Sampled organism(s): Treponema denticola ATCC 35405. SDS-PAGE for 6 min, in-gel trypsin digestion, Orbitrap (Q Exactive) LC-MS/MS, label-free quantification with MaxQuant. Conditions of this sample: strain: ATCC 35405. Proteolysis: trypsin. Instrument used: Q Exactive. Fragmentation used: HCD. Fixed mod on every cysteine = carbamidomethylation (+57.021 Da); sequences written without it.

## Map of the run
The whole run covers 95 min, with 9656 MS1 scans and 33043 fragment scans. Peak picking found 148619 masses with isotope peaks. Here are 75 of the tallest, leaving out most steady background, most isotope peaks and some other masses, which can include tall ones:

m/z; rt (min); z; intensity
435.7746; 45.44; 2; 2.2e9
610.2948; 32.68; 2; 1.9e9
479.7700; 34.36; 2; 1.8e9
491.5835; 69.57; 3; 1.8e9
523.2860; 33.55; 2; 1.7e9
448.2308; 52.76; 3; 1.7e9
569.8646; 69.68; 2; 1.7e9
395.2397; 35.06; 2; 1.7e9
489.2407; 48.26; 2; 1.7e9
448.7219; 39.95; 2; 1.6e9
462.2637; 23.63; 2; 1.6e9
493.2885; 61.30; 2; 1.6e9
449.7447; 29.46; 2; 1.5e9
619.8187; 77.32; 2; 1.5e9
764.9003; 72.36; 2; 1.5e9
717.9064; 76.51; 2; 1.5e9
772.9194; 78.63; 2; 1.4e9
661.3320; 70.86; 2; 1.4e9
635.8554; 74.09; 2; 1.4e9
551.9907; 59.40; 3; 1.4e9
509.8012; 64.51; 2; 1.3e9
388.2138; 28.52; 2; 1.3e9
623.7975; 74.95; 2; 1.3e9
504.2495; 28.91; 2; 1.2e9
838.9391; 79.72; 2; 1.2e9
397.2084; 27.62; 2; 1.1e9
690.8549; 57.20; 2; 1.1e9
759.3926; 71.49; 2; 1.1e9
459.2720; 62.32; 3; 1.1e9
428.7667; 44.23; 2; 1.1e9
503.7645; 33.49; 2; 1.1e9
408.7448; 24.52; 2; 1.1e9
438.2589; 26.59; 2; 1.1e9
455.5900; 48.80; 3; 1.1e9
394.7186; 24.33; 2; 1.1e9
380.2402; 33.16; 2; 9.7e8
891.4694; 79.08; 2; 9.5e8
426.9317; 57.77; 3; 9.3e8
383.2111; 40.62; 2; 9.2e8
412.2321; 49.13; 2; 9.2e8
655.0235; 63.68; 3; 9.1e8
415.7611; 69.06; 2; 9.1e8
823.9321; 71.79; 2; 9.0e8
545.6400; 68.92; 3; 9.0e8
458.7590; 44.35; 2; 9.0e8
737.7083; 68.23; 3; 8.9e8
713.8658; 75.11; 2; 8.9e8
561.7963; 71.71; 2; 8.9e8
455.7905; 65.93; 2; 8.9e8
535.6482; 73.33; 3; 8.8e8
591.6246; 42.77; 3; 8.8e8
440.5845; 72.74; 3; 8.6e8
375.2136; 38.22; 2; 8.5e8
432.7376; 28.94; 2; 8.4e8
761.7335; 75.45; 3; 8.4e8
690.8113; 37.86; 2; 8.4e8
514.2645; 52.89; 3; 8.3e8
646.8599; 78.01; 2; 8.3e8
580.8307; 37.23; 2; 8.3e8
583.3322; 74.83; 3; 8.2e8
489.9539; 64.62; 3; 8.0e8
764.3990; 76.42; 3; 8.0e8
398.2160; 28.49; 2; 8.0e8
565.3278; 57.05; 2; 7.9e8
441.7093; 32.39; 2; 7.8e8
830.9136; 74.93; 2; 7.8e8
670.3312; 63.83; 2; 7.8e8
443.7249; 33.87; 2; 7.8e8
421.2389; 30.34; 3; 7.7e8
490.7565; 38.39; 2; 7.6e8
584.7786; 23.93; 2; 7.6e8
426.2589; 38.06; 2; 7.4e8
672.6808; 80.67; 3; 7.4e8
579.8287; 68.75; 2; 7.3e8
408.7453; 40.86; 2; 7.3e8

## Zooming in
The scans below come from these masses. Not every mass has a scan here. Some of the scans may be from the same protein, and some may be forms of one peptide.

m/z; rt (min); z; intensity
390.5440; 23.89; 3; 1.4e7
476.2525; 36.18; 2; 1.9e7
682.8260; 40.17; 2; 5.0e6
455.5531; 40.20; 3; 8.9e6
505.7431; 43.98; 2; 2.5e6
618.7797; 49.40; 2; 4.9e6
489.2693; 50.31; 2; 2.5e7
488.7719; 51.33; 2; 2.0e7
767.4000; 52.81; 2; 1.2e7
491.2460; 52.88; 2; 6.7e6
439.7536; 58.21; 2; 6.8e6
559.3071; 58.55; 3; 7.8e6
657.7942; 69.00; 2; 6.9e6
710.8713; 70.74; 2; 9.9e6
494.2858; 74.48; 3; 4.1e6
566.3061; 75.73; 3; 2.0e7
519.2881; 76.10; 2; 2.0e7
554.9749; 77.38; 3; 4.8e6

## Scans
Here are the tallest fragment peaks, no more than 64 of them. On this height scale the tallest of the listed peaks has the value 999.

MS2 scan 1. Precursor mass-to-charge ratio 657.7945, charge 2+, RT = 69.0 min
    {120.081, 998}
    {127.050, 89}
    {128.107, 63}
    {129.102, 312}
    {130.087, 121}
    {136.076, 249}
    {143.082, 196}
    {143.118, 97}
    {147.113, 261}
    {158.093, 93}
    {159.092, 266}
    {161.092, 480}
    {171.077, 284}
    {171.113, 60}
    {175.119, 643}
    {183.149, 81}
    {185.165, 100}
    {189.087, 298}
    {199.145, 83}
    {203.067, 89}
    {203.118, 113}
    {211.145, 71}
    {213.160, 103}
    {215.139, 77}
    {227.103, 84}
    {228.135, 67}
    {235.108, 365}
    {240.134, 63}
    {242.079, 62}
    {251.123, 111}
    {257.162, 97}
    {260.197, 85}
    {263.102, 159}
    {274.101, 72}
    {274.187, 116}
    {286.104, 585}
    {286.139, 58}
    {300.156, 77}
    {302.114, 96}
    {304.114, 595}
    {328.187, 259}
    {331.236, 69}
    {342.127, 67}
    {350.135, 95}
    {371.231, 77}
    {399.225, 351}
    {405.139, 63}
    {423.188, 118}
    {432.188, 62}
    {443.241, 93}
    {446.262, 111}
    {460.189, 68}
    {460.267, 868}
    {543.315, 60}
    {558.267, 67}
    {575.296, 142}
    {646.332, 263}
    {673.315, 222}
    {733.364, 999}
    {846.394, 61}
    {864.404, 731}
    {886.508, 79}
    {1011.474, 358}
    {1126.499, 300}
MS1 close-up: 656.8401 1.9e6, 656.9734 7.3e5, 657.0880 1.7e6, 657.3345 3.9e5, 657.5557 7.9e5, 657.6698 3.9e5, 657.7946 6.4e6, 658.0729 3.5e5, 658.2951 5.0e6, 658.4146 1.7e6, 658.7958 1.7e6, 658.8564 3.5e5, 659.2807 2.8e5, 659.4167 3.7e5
Peptide: TSDFMSADWVR, probability 99%
Protein: GMP synthase [glutamine-hydrolyzing] (guaA, Q73LZ4)
Peak annotations:
Imm-F	120.081
y1-NH3	158.093
Imm-W	159.092
a2	161.092
b2-H2O	171.077
y1	175.119
b2	189.087
SD internal	203.067
DF-CO internal	235.108
y2-NH3	257.162
DF internal	263.102
y2	274.187
b3-H2O	286.104
DW internal	302.114
b3	304.114
SDF internal	350.135
y3-NH3	443.241
y3	460.267
y4-NH3	558.267
y4	575.296
y5	646.332
y6	733.364
y7-H2O	846.394
y7	864.404
y8	1011.474
y9	1126.499

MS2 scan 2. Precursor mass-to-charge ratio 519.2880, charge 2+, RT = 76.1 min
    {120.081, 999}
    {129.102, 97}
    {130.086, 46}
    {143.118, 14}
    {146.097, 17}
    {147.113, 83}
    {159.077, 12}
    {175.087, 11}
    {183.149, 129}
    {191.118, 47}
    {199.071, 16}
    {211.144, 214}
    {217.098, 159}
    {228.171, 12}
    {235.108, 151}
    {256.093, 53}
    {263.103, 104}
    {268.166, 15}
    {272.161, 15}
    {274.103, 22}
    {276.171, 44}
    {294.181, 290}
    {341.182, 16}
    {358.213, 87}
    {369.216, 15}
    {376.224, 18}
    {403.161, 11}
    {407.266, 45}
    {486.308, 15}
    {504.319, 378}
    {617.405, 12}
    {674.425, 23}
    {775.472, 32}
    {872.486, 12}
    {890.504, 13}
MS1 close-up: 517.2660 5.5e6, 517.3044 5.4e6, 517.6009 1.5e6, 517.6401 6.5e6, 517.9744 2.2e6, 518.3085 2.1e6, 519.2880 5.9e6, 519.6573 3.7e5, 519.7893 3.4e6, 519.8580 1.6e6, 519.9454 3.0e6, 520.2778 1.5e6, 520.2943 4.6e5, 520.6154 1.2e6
Peptide: FDTGIPLFK, probability 99%
Protein: GMP synthase [glutamine-hydrolyzing] (guaA, Q73LZ4)
Peak annotations:
Imm-F	120.081
y1-H2O	129.102
y1-NH3	130.086
y1	147.113
TG internal	159.077
IP-CO internal	183.149
IP internal	211.144
a2	235.108
DTG-H2O internal	256.093
b2	263.103
GIP internal	268.166
TGI internal	272.161
DTG internal	274.103
y2-H2O	276.171
y2	294.181
PLF internal	358.213
TGIP internal	369.216
b4-H2O	403.161
y3	407.266
y4-H2O	486.308
y4	504.319
y5	617.405
y6	674.425
y7	775.472
y8-H2O	872.486
y8	890.504

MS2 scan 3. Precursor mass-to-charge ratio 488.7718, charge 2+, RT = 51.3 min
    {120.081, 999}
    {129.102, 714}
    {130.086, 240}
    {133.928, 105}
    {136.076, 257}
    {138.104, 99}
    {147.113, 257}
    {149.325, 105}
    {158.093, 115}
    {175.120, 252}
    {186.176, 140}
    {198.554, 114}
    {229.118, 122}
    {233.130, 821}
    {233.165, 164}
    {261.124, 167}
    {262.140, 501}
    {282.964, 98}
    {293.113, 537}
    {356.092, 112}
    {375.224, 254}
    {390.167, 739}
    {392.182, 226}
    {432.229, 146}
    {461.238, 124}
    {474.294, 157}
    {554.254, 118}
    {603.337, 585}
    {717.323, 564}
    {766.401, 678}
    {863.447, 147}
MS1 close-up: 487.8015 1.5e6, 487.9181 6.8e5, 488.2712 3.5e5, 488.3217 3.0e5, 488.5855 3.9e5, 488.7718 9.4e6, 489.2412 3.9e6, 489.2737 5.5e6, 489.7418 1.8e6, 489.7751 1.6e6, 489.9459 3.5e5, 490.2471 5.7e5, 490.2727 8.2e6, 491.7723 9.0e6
Peptide: IPYEVLDK, probability 99%
Protein: GMP synthase [glutamine-hydrolyzing] (guaA, Q73LZ4)
Peak annotations:
y1-H2O	129.102
y1-NH3	130.086
Imm-Y	136.076
y1	147.113
y2	262.140
y3	375.224
PYE internal	390.167
YEV internal	392.182
y7^2	432.229
y4	474.294
y5	603.337
y6	766.401
y7	863.447

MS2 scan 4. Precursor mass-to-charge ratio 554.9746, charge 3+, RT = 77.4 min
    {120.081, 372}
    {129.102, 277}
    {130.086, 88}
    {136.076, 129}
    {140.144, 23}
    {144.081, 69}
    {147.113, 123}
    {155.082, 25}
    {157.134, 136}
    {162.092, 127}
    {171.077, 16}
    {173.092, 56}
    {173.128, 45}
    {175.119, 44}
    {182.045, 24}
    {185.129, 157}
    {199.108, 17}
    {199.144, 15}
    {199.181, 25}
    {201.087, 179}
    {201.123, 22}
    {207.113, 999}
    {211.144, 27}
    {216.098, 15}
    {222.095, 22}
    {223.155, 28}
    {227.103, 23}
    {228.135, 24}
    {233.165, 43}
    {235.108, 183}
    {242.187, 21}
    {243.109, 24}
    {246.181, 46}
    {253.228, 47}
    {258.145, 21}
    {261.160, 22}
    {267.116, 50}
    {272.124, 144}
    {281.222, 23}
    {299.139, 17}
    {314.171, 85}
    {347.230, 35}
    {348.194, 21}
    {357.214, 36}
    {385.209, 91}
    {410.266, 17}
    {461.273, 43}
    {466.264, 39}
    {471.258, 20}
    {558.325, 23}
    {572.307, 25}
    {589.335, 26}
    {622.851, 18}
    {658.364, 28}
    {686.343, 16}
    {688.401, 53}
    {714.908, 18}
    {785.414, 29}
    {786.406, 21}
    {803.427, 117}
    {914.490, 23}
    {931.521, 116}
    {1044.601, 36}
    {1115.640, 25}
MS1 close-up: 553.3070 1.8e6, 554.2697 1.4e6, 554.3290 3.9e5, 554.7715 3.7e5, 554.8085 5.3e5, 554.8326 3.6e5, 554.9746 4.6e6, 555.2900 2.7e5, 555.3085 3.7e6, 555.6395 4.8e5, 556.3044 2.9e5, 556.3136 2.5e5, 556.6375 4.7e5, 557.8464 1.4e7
Peptide: SFLAEAIKDVQNTVK, probability 99%
Protein: GMP synthase [glutamine-hydrolyzing] (guaA, Q73LZ4)
Peak annotations:
Imm-F	120.081
y1-H2O	129.102
y1-NH3	130.086
y1	147.113
LA-CO internal	157.134
AE-CO internal	173.092
TV-CO internal	173.128
LA internal	185.129
AE internal	201.087
TV internal	201.123
a2	207.113
NT internal	216.098
VQ internal	228.135
FL-CO internal	233.165
b2	235.108
IK internal	242.187
QN internal	243.109
y2	246.181
FL internal	261.160
AEA internal	272.124
LAE internal	314.171
y3	347.230
b3	348.194
IKD internal	357.214
LAEA internal	385.209
y4	461.273
y8^2	466.264
KDVQ internal	471.258
y10^2	558.325
y5-NH3	572.307
y5	589.335
y11^2	622.851
y12^2	658.364
y6	688.401
y13^2	714.908
y7-H2O	785.414
y7-NH3	786.406
y7	803.427
y8-NH3	914.490
y8	931.521
y9	1044.601
y10	1115.640

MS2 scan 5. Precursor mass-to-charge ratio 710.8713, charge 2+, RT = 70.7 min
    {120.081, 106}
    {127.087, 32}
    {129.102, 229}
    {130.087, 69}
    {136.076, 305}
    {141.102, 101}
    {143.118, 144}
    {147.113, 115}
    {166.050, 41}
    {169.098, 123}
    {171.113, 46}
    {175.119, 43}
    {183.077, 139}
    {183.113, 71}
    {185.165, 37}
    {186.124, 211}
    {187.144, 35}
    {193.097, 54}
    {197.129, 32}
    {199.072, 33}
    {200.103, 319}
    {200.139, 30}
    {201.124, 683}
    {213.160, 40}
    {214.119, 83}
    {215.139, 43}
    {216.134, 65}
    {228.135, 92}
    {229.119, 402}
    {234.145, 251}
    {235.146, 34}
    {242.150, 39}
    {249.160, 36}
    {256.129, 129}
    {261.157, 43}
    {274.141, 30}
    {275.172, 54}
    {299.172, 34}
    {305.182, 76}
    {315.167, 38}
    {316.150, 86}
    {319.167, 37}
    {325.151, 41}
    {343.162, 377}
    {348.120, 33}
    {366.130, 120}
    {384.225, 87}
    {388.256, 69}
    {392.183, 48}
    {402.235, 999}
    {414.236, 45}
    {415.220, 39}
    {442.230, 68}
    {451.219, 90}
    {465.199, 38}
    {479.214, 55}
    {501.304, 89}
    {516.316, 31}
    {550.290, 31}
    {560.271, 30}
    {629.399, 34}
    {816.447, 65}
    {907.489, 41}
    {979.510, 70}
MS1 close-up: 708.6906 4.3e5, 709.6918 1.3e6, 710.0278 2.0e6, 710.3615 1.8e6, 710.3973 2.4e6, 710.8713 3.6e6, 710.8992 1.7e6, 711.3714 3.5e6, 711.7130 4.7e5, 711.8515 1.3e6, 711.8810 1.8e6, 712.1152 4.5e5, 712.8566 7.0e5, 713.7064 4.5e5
Peptide: DLNVYSDIVPASK, probability 99%
Protein: GMP synthase [glutamine-hydrolyzing] (guaA, Q73LZ4)
Peak annotations:
y1-H2O	129.102
y1-NH3	130.087
Imm-Y	136.076
PA-CO internal	141.102
y1	147.113
PA internal	169.098
IV-CO internal	185.165
NV-CO internal	186.124
VP internal	197.129
LN-CO internal	200.139
a2	201.124
IV internal	213.160
NV internal	214.119
y2-H2O	216.134
LN internal	228.135
b2	229.119
y2	234.145
PAS internal	256.129
y3	305.182
a3	315.167
SDI internal	316.150
b3-H2O	325.151
b3	343.162
YSD-H2O internal	348.120
YSD internal	366.130
y4-H2O	384.225
y4	402.235
a4	414.236
SDIV internal	415.220
b4	442.230
VYSD internal	465.199
YSDI internal	479.214
y5	501.304
y8	816.447
y9	979.510
Probably co-isolated: AQVTLYDIQLGAK/2 at m/z 710.40, with b2 200.103, y3 275.172, b3 299.172, y4 388.256, y5 516.316, y6 629.399, y8 907.489

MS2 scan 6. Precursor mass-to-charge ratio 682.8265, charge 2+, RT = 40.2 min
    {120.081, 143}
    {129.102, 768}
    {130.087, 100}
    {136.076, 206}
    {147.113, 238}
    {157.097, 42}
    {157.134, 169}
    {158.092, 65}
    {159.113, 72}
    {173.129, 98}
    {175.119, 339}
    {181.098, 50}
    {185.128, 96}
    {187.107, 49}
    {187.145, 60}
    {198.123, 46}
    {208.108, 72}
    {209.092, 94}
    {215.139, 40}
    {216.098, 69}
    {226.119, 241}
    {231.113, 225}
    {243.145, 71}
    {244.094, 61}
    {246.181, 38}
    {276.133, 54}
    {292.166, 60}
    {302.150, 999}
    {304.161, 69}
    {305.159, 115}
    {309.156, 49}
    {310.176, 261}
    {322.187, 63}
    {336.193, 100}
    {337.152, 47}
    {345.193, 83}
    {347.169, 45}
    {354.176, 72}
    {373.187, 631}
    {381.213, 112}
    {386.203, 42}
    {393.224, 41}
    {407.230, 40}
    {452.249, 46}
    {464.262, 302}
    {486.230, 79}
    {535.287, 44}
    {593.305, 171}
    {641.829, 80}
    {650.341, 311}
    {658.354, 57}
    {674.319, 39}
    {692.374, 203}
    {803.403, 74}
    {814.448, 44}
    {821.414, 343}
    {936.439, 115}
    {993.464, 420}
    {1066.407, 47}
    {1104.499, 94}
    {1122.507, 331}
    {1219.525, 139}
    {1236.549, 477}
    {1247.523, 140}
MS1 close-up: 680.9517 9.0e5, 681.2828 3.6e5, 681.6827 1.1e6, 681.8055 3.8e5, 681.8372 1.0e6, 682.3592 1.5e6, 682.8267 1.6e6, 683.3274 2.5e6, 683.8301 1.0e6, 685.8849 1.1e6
Peptide: KNEGDEVEAAFR, probability 99%
Protein: GMP synthase [glutamine-hydrolyzing] (guaA, Q73LZ4)
Peak annotations:
Imm-F	120.081
y1-NH3	158.092
y1	175.119
b2-NH3	226.119
b2	243.145
y2-NH3	305.159
y2	322.187
b3-H2O	354.176
y3	393.224
y4	464.262
y5	593.305
prec-NH3^2	674.319
y6	692.374
y7-H2O	803.403
y7	821.414
y8	936.439
y9	993.464
y10-H2O	1104.499
y10	1122.507
y11-NH3	1219.525
y11	1236.549

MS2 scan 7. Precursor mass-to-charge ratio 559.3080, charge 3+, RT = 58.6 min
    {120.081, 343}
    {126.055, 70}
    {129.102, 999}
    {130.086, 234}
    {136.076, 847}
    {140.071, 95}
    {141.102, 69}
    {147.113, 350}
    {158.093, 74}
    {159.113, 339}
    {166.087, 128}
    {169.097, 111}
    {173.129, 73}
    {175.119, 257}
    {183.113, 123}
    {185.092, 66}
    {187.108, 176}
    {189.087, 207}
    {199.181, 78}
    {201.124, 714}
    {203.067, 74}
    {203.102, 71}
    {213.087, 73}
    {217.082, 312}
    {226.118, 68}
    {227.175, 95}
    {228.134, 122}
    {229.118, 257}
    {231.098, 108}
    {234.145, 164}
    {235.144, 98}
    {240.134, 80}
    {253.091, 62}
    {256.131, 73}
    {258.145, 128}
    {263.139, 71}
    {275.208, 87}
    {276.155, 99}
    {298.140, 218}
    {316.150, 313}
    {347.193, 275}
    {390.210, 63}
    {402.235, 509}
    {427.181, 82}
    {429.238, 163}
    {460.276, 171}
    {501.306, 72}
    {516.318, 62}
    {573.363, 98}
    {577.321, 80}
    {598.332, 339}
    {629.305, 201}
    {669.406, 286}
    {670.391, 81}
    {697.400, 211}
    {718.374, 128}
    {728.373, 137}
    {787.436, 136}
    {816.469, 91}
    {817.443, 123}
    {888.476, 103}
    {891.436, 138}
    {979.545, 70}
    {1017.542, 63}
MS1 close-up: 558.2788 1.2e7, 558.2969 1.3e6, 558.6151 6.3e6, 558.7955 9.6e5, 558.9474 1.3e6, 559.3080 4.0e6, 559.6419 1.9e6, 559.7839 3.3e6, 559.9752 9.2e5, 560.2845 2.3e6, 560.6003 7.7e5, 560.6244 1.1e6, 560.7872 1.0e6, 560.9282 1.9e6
Compared with scan 5, this peptide measures about 255.17 Da heavier. Recurring here: that scan's y1, y2, y4 and y5. Shifted by that mass: scan 5's b3 to 598.332 (b5 here), b4 to 697.400 (b6 here).
Peptide: VRDLNVYSDIVPASK, probability 90%
Protein: GMP synthase [glutamine-hydrolyzing] (guaA, Q73LZ4)
Peak annotations:
b2-NH3^2	120.081
y1-H2O	129.102
y1-NH3	130.086
Imm-Y	136.076
y1	147.113
y2	234.145
PAS internal	256.131
SDI-H2O internal	298.140
SDI internal	316.150
y4	402.235
y5	501.306
b5	598.332
a6	669.406
b6	697.400

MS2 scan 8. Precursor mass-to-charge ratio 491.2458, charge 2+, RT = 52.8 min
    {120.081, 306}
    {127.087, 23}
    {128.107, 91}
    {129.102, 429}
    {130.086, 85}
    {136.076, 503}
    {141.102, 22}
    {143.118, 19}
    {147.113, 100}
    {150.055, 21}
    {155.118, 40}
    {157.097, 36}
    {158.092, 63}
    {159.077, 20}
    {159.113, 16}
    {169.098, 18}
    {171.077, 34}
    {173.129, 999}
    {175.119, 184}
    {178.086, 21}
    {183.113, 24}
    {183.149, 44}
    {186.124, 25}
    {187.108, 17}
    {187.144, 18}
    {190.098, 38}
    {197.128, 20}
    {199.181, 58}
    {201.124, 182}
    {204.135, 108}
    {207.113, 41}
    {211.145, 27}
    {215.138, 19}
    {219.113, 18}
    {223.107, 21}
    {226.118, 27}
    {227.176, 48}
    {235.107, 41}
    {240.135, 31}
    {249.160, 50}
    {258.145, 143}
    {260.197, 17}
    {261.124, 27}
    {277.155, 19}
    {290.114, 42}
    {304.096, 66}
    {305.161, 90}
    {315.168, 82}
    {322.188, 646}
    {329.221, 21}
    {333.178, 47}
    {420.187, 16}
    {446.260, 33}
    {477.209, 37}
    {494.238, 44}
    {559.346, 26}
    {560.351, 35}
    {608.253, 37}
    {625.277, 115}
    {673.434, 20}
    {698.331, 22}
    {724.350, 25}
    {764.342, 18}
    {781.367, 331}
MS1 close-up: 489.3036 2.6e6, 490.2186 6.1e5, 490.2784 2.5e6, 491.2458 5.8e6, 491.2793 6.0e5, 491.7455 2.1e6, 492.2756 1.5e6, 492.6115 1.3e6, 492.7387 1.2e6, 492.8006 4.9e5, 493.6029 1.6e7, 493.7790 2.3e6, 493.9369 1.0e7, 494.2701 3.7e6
Peptide: TVGVMGDFR, probability 99%
Protein: GMP synthase [glutamine-hydrolyzing] (guaA, Q73LZ4)
Peak annotations:
Imm-F	120.081
VG-CO internal	129.102
VG internal	157.097
y1-NH3	158.092
a2	173.129
y1	175.119
b2-H2O	183.113
b2	201.124
b3-H2O	240.135
b3	258.145
MGD internal	304.096
y2-NH3	305.161
y2	322.188
y3-NH3	420.187
y4-NH3	477.209
y4	494.238
y5-NH3	608.253
y5	625.277
y6	724.350
y7-NH3	764.342
y7	781.367

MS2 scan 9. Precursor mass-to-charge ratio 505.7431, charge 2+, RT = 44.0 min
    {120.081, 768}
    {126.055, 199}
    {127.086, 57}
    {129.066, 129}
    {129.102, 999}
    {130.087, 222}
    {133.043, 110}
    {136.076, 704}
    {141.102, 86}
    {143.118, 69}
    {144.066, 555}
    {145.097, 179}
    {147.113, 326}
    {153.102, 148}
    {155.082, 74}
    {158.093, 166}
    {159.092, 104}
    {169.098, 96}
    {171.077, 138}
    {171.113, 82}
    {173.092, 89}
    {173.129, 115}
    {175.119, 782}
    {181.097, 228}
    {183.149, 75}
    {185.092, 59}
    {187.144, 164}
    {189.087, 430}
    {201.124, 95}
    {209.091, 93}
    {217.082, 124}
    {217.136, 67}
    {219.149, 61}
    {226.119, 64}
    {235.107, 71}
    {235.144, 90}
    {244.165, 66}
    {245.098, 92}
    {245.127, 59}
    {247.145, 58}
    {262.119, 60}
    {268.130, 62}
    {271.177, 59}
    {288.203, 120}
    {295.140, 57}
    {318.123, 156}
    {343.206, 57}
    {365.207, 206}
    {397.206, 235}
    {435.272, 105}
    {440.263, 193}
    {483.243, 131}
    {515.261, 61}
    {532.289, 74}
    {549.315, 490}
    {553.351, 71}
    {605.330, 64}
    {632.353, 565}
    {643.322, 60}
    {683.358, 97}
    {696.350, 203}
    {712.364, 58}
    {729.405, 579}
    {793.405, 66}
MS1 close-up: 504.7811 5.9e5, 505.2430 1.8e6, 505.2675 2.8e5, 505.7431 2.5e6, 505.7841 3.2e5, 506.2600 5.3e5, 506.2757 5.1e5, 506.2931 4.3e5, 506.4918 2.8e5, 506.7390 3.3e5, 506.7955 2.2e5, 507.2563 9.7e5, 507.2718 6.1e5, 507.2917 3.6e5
Peptide: DTPM(ox)NFIR selected as M+1, probability 99%
Protein: GMP synthase [glutamine-hydrolyzing] (guaA, Q73LZ4)
Peak annotations:
Imm-F	120.081
y1-NH3	158.093
y1	175.119
a2	189.087
b2	217.082
y2-NH3	271.177
y2	288.203
y6-CH4SO^2	365.207
y6^2	397.206
y3	435.272
y4-NH3	532.289
y4	549.315
y5-CH4SO	632.353
y5	696.350
y6-CH4SO	729.405
y6	793.405

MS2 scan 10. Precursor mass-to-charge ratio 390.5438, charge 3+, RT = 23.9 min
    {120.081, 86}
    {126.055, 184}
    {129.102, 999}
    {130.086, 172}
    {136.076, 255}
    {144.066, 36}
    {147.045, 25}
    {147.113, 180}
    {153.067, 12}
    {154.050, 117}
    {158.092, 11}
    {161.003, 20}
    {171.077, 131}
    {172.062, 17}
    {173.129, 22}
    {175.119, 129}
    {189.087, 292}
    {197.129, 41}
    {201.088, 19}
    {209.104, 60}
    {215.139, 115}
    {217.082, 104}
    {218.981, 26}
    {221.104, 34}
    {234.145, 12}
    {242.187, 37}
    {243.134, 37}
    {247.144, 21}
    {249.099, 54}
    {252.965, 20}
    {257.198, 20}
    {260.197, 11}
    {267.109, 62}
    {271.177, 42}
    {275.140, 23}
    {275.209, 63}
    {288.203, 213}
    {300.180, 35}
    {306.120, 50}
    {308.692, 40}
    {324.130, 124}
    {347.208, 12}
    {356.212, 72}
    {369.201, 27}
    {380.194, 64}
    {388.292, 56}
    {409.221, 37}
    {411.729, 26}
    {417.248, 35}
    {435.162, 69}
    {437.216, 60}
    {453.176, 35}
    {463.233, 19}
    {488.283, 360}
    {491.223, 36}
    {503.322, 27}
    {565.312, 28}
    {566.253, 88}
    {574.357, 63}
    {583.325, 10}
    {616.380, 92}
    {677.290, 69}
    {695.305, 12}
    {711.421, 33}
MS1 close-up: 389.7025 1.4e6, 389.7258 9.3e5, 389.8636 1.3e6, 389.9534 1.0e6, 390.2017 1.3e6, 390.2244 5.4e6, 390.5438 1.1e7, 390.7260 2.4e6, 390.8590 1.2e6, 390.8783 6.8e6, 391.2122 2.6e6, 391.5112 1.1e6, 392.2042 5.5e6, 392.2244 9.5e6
Peptide: SELEHADIKK, probability 99%
Protein: GMP synthase [glutamine-hydrolyzing] (guaA, Q73LZ4)
Peak annotations:
y1-H2O	129.102
y1-NH3	130.086
y1	147.113
a2	189.087
b2	217.082
y2-H2O	257.198
y2	275.209
HAD internal	324.130
y6-H2O^2	347.208
y6^2	356.212
LEH internal	380.194
y3	388.292
y7-H2O^2	411.729
HADI internal	437.216
EHAD internal	453.176
y4	503.322
y5	574.357
y6	711.421

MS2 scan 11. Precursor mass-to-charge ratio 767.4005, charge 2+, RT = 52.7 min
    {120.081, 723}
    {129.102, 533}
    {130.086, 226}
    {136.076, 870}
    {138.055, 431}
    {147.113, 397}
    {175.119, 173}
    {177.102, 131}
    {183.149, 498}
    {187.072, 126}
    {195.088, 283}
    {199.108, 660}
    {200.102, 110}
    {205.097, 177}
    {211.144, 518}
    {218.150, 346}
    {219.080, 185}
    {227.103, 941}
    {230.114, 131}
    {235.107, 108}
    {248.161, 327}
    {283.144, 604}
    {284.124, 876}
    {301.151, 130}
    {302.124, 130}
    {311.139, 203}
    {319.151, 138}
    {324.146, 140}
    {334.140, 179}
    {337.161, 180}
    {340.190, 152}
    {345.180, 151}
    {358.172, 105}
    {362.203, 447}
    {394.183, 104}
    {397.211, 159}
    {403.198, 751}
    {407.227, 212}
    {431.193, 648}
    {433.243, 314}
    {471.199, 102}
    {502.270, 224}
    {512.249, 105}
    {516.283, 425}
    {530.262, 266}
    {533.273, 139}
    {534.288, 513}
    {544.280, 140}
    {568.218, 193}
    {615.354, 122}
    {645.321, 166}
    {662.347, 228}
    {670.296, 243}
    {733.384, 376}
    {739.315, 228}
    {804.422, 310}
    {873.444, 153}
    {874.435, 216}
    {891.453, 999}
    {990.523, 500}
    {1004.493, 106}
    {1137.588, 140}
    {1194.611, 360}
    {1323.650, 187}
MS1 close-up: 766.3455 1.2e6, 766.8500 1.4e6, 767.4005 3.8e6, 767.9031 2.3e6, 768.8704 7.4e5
Peptide: LPEGFVSAAQTANTK, probability 99%
Protein: GMP synthase [glutamine-hydrolyzing] (guaA, Q73LZ4)
Peak annotations:
Imm-F	120.081
y1-H2O	129.102
y1-NH3	130.086
y1	147.113
GF-CO internal	177.102
a2	183.149
EG internal	187.072
PE-CO internal	199.108
AQ internal	200.102
GF internal	205.097
b2	211.144
PE internal	227.103
QT internal	230.114
y2	248.161
PEG internal	284.124
AQT internal	301.151
EGF internal	334.140
b3	340.190
y3-NH3	345.180
SAAQ internal	358.172
y3	362.203
b4	397.211
PEGF internal	431.193
y4	433.243
y5-H2O	516.283
PEGFV internal	530.262
y5	534.288
b5	544.280
y6-NH3	645.321
y6	662.347
y7	733.384
y8	804.422
y9-H2O	873.444
y9-NH3	874.435
y9	891.453
y10	990.523
y11	1137.588
y12	1194.611
y13	1323.650

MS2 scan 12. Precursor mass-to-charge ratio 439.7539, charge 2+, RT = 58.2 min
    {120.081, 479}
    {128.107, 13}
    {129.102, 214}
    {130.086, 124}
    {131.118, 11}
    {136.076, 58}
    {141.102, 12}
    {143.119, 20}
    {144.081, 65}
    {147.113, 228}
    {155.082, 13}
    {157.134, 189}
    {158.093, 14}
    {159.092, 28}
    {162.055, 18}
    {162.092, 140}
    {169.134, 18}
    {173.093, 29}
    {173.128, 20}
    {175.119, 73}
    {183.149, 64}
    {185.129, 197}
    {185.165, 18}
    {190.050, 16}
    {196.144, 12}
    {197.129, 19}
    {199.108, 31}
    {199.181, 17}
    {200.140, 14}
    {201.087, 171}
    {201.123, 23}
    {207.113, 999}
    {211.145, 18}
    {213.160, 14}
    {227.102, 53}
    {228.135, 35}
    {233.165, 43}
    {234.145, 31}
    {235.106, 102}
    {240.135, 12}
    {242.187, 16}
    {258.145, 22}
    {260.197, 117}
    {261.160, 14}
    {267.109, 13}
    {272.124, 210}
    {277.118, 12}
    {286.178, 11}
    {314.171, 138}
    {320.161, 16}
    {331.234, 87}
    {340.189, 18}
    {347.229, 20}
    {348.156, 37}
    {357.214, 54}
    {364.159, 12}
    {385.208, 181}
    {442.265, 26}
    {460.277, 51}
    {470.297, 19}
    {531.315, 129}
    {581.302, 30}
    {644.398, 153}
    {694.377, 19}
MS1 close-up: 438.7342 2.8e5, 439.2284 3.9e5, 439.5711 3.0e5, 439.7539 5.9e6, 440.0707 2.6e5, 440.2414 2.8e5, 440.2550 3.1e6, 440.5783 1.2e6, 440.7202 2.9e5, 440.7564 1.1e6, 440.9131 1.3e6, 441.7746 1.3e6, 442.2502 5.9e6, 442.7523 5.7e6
Relative to scan 4, the neutral mass is about 784.41 Da lighter. Shared peaks include scan 4's b2 and y1. Moved by the same mass: scan 4's y9 to 260.197 (y2 here), y10 to 331.234 (y3 here).
Peptide: SFLAEAIK, probability 95%
Protein: GMP synthase [glutamine-hydrolyzing] (guaA, Q73LZ4)
Peak annotations:
Imm-F	120.081
y1-H2O	129.102
y1-NH3	130.086
y1	147.113
LA-CO internal	157.134
AE-CO internal	173.093
LA internal	185.129
AE internal	201.087
a2	207.113
FL-CO internal	233.165
b2	235.106
y2-H2O	242.187
y2	260.197
FL internal	261.160
AEA internal	272.124
LAE internal	314.171
y3	331.234
LAEA internal	385.208
y4-H2O	442.265
y4	460.277
y5	531.315
y6	644.398

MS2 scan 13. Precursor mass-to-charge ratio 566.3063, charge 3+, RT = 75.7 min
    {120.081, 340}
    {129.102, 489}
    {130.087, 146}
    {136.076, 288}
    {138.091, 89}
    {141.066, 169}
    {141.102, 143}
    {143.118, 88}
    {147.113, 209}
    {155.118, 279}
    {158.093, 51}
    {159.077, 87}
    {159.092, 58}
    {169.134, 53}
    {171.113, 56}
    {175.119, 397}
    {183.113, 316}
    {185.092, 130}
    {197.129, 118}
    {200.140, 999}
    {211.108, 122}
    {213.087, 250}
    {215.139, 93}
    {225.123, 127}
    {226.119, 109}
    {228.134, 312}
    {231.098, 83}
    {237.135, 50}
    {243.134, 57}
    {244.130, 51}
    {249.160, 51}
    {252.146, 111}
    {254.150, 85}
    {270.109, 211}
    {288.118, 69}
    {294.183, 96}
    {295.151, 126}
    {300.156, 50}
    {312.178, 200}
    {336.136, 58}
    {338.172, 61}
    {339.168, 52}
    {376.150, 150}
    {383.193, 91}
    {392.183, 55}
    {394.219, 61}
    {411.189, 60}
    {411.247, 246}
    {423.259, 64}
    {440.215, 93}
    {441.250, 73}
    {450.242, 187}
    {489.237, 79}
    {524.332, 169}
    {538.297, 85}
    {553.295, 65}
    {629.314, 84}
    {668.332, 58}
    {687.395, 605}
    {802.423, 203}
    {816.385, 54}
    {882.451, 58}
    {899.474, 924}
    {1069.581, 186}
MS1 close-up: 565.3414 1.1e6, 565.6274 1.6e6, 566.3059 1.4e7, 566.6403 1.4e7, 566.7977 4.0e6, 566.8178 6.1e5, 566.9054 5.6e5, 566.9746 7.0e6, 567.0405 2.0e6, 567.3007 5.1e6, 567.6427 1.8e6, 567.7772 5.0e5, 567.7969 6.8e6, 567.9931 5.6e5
Peptide: NLGTELGLPDYLVHR, probability 99%
Protein: GMP synthase [glutamine-hydrolyzing] (guaA, Q73LZ4)
Peak annotations:
Imm-Y	136.076
GT-H2O internal	141.066
LG-CO internal	143.118
y1-NH3	158.093
GT internal	159.077
LG internal	171.113
y1	175.119
PD-CO internal	185.092
a2	200.140
b2-NH3	211.108
PD internal	213.087
EL-CO internal	215.139
EL-H2O internal	225.123
b2	228.134
TE internal	231.098
VH internal	237.135
EL internal	243.134
GTE-H2O internal	270.109
GTE internal	288.118
y2-NH3	295.151
ELG internal	300.156
y2	312.178
PDY internal	376.150
GLPD internal	383.193
DYL internal	392.183
y3-NH3	394.219
y3	411.247
y7^2	450.242
LPDY internal	489.237
y4	524.332
b7-NH3	668.332
y5	687.395
y6	802.423
y7-NH3	882.451
y7	899.474
y9	1069.581

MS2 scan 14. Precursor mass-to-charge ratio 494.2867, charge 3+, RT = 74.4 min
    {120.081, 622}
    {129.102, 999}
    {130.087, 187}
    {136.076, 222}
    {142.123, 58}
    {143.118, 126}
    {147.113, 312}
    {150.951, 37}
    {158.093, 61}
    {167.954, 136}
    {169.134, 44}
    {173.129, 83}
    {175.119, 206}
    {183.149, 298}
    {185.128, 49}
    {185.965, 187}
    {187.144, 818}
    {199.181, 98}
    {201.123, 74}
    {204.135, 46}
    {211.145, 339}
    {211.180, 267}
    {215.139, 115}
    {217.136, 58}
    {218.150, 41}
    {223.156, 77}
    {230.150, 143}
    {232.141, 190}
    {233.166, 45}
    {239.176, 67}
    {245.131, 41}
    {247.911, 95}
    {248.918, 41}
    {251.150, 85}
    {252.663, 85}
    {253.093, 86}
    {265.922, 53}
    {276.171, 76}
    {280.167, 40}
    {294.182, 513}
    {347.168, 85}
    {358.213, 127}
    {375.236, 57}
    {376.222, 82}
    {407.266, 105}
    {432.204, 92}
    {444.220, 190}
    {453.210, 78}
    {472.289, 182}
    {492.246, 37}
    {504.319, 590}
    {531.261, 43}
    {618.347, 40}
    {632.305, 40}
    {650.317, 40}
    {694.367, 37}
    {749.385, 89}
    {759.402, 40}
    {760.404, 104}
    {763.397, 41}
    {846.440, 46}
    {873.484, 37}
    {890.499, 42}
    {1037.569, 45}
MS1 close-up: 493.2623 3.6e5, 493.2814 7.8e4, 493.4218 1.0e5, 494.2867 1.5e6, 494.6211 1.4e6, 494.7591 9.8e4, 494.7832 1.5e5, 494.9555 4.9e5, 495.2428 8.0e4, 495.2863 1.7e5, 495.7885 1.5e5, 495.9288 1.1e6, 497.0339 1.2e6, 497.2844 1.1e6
Against scan 2, the neutral mass is about 443.28 Da heavier. Shared peaks include scan 2's y1, y2, y3, y4 and y8.
Peptide: TLTKFDTGIPLFK, probability 99%
Protein: GMP synthase [glutamine-hydrolyzing] (guaA, Q73LZ4)
Peak annotations:
Imm-F	120.081
y1-H2O	129.102
y1-NH3	130.087
y1	147.113
a2	187.144
y3^2	204.135
b2	215.139
y4^2	252.663
y2-H2O	276.171
y2	294.182
PLF internal	358.213
y3	407.266
TKFD internal	492.246
y4	504.319
b8-H2O	846.440
y8	890.499
y9	1037.569

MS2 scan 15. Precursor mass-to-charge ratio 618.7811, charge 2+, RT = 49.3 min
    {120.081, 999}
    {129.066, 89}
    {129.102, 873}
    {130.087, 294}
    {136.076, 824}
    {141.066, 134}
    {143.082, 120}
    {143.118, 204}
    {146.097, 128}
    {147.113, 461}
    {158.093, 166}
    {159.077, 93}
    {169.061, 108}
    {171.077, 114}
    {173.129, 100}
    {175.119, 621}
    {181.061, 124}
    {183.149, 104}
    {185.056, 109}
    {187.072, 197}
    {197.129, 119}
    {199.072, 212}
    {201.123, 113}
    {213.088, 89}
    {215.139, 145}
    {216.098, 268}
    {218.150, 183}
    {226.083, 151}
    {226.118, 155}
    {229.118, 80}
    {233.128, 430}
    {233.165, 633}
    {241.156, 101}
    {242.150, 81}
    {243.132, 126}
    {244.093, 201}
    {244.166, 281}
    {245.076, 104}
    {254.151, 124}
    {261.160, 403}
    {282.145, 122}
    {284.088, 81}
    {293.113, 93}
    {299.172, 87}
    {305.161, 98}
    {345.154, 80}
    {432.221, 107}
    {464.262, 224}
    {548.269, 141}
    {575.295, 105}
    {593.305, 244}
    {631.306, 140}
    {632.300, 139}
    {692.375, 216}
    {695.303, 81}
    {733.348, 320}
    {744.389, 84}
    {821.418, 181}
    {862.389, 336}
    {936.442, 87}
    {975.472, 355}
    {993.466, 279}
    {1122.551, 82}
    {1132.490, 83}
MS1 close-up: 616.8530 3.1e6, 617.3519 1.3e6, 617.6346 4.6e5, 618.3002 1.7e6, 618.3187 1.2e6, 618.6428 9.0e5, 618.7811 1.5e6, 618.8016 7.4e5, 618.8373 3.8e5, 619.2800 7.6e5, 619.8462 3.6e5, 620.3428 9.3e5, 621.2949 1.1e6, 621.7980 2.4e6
Compared with scan 6, the neutral mass is about 128.09 Da lighter. Recurring here: that scan's y1, y4, y5, y6, y7, y8 and y9.
Peptide: NEGDEVEAAFR, probability 99%
Protein: GMP synthase [glutamine-hydrolyzing] (guaA, Q73LZ4)
Peak annotations:
Imm-F	120.081
y1-NH3	158.093
y1	175.119
a2	216.098
b2-H2O	226.083
b2	244.093
b3-NH3	284.088
y2-NH3	305.161
y4	464.262
y5-H2O	575.295
y5	593.305
y6	692.375
y7	821.418
y8	936.442
y9	993.466

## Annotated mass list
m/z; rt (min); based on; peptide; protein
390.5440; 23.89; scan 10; SELEHADIKK; guaA
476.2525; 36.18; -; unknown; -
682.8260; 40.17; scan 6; KNEGDEVEAAFR; guaA
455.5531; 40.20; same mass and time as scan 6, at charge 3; KNEGDEVEAAFR; guaA
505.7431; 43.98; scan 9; DTPM(ox)NFIR selected as M+1; guaA
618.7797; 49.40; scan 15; NEGDEVEAAFR; guaA
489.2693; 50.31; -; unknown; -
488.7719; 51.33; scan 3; IPYEVLDK; guaA
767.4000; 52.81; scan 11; LPEGFVSAAQTANTK; guaA
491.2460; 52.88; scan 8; TVGVMGDFR; guaA
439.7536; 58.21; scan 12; SFLAEAIK; guaA
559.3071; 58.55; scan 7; VRDLNVYSDIVPASK; guaA
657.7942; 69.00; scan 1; TSDFMSADWVR; guaA
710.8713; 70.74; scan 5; DLNVYSDIVPASK; guaA
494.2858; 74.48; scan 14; TLTKFDTGIPLFK; guaA
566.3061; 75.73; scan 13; NLGTELGLPDYLVHR; guaA
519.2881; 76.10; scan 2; FDTGIPLFK; guaA
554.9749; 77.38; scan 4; SFLAEAIKDVQNTVK; guaA

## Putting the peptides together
- Scans 1, 2, 3, 4, 5, 6, 7, 8, 9, 10, 11, 12, 13, 14 and 15: 15 peptides of GMP synthase [glutamine-hydrolyzing] (guaA, Q73LZ4). These scans cover residues 36-50, 120-132, 151-165, 213-227, 268-287, 384-398, 431-440, 454-462 and 475-493 of its 523 residues.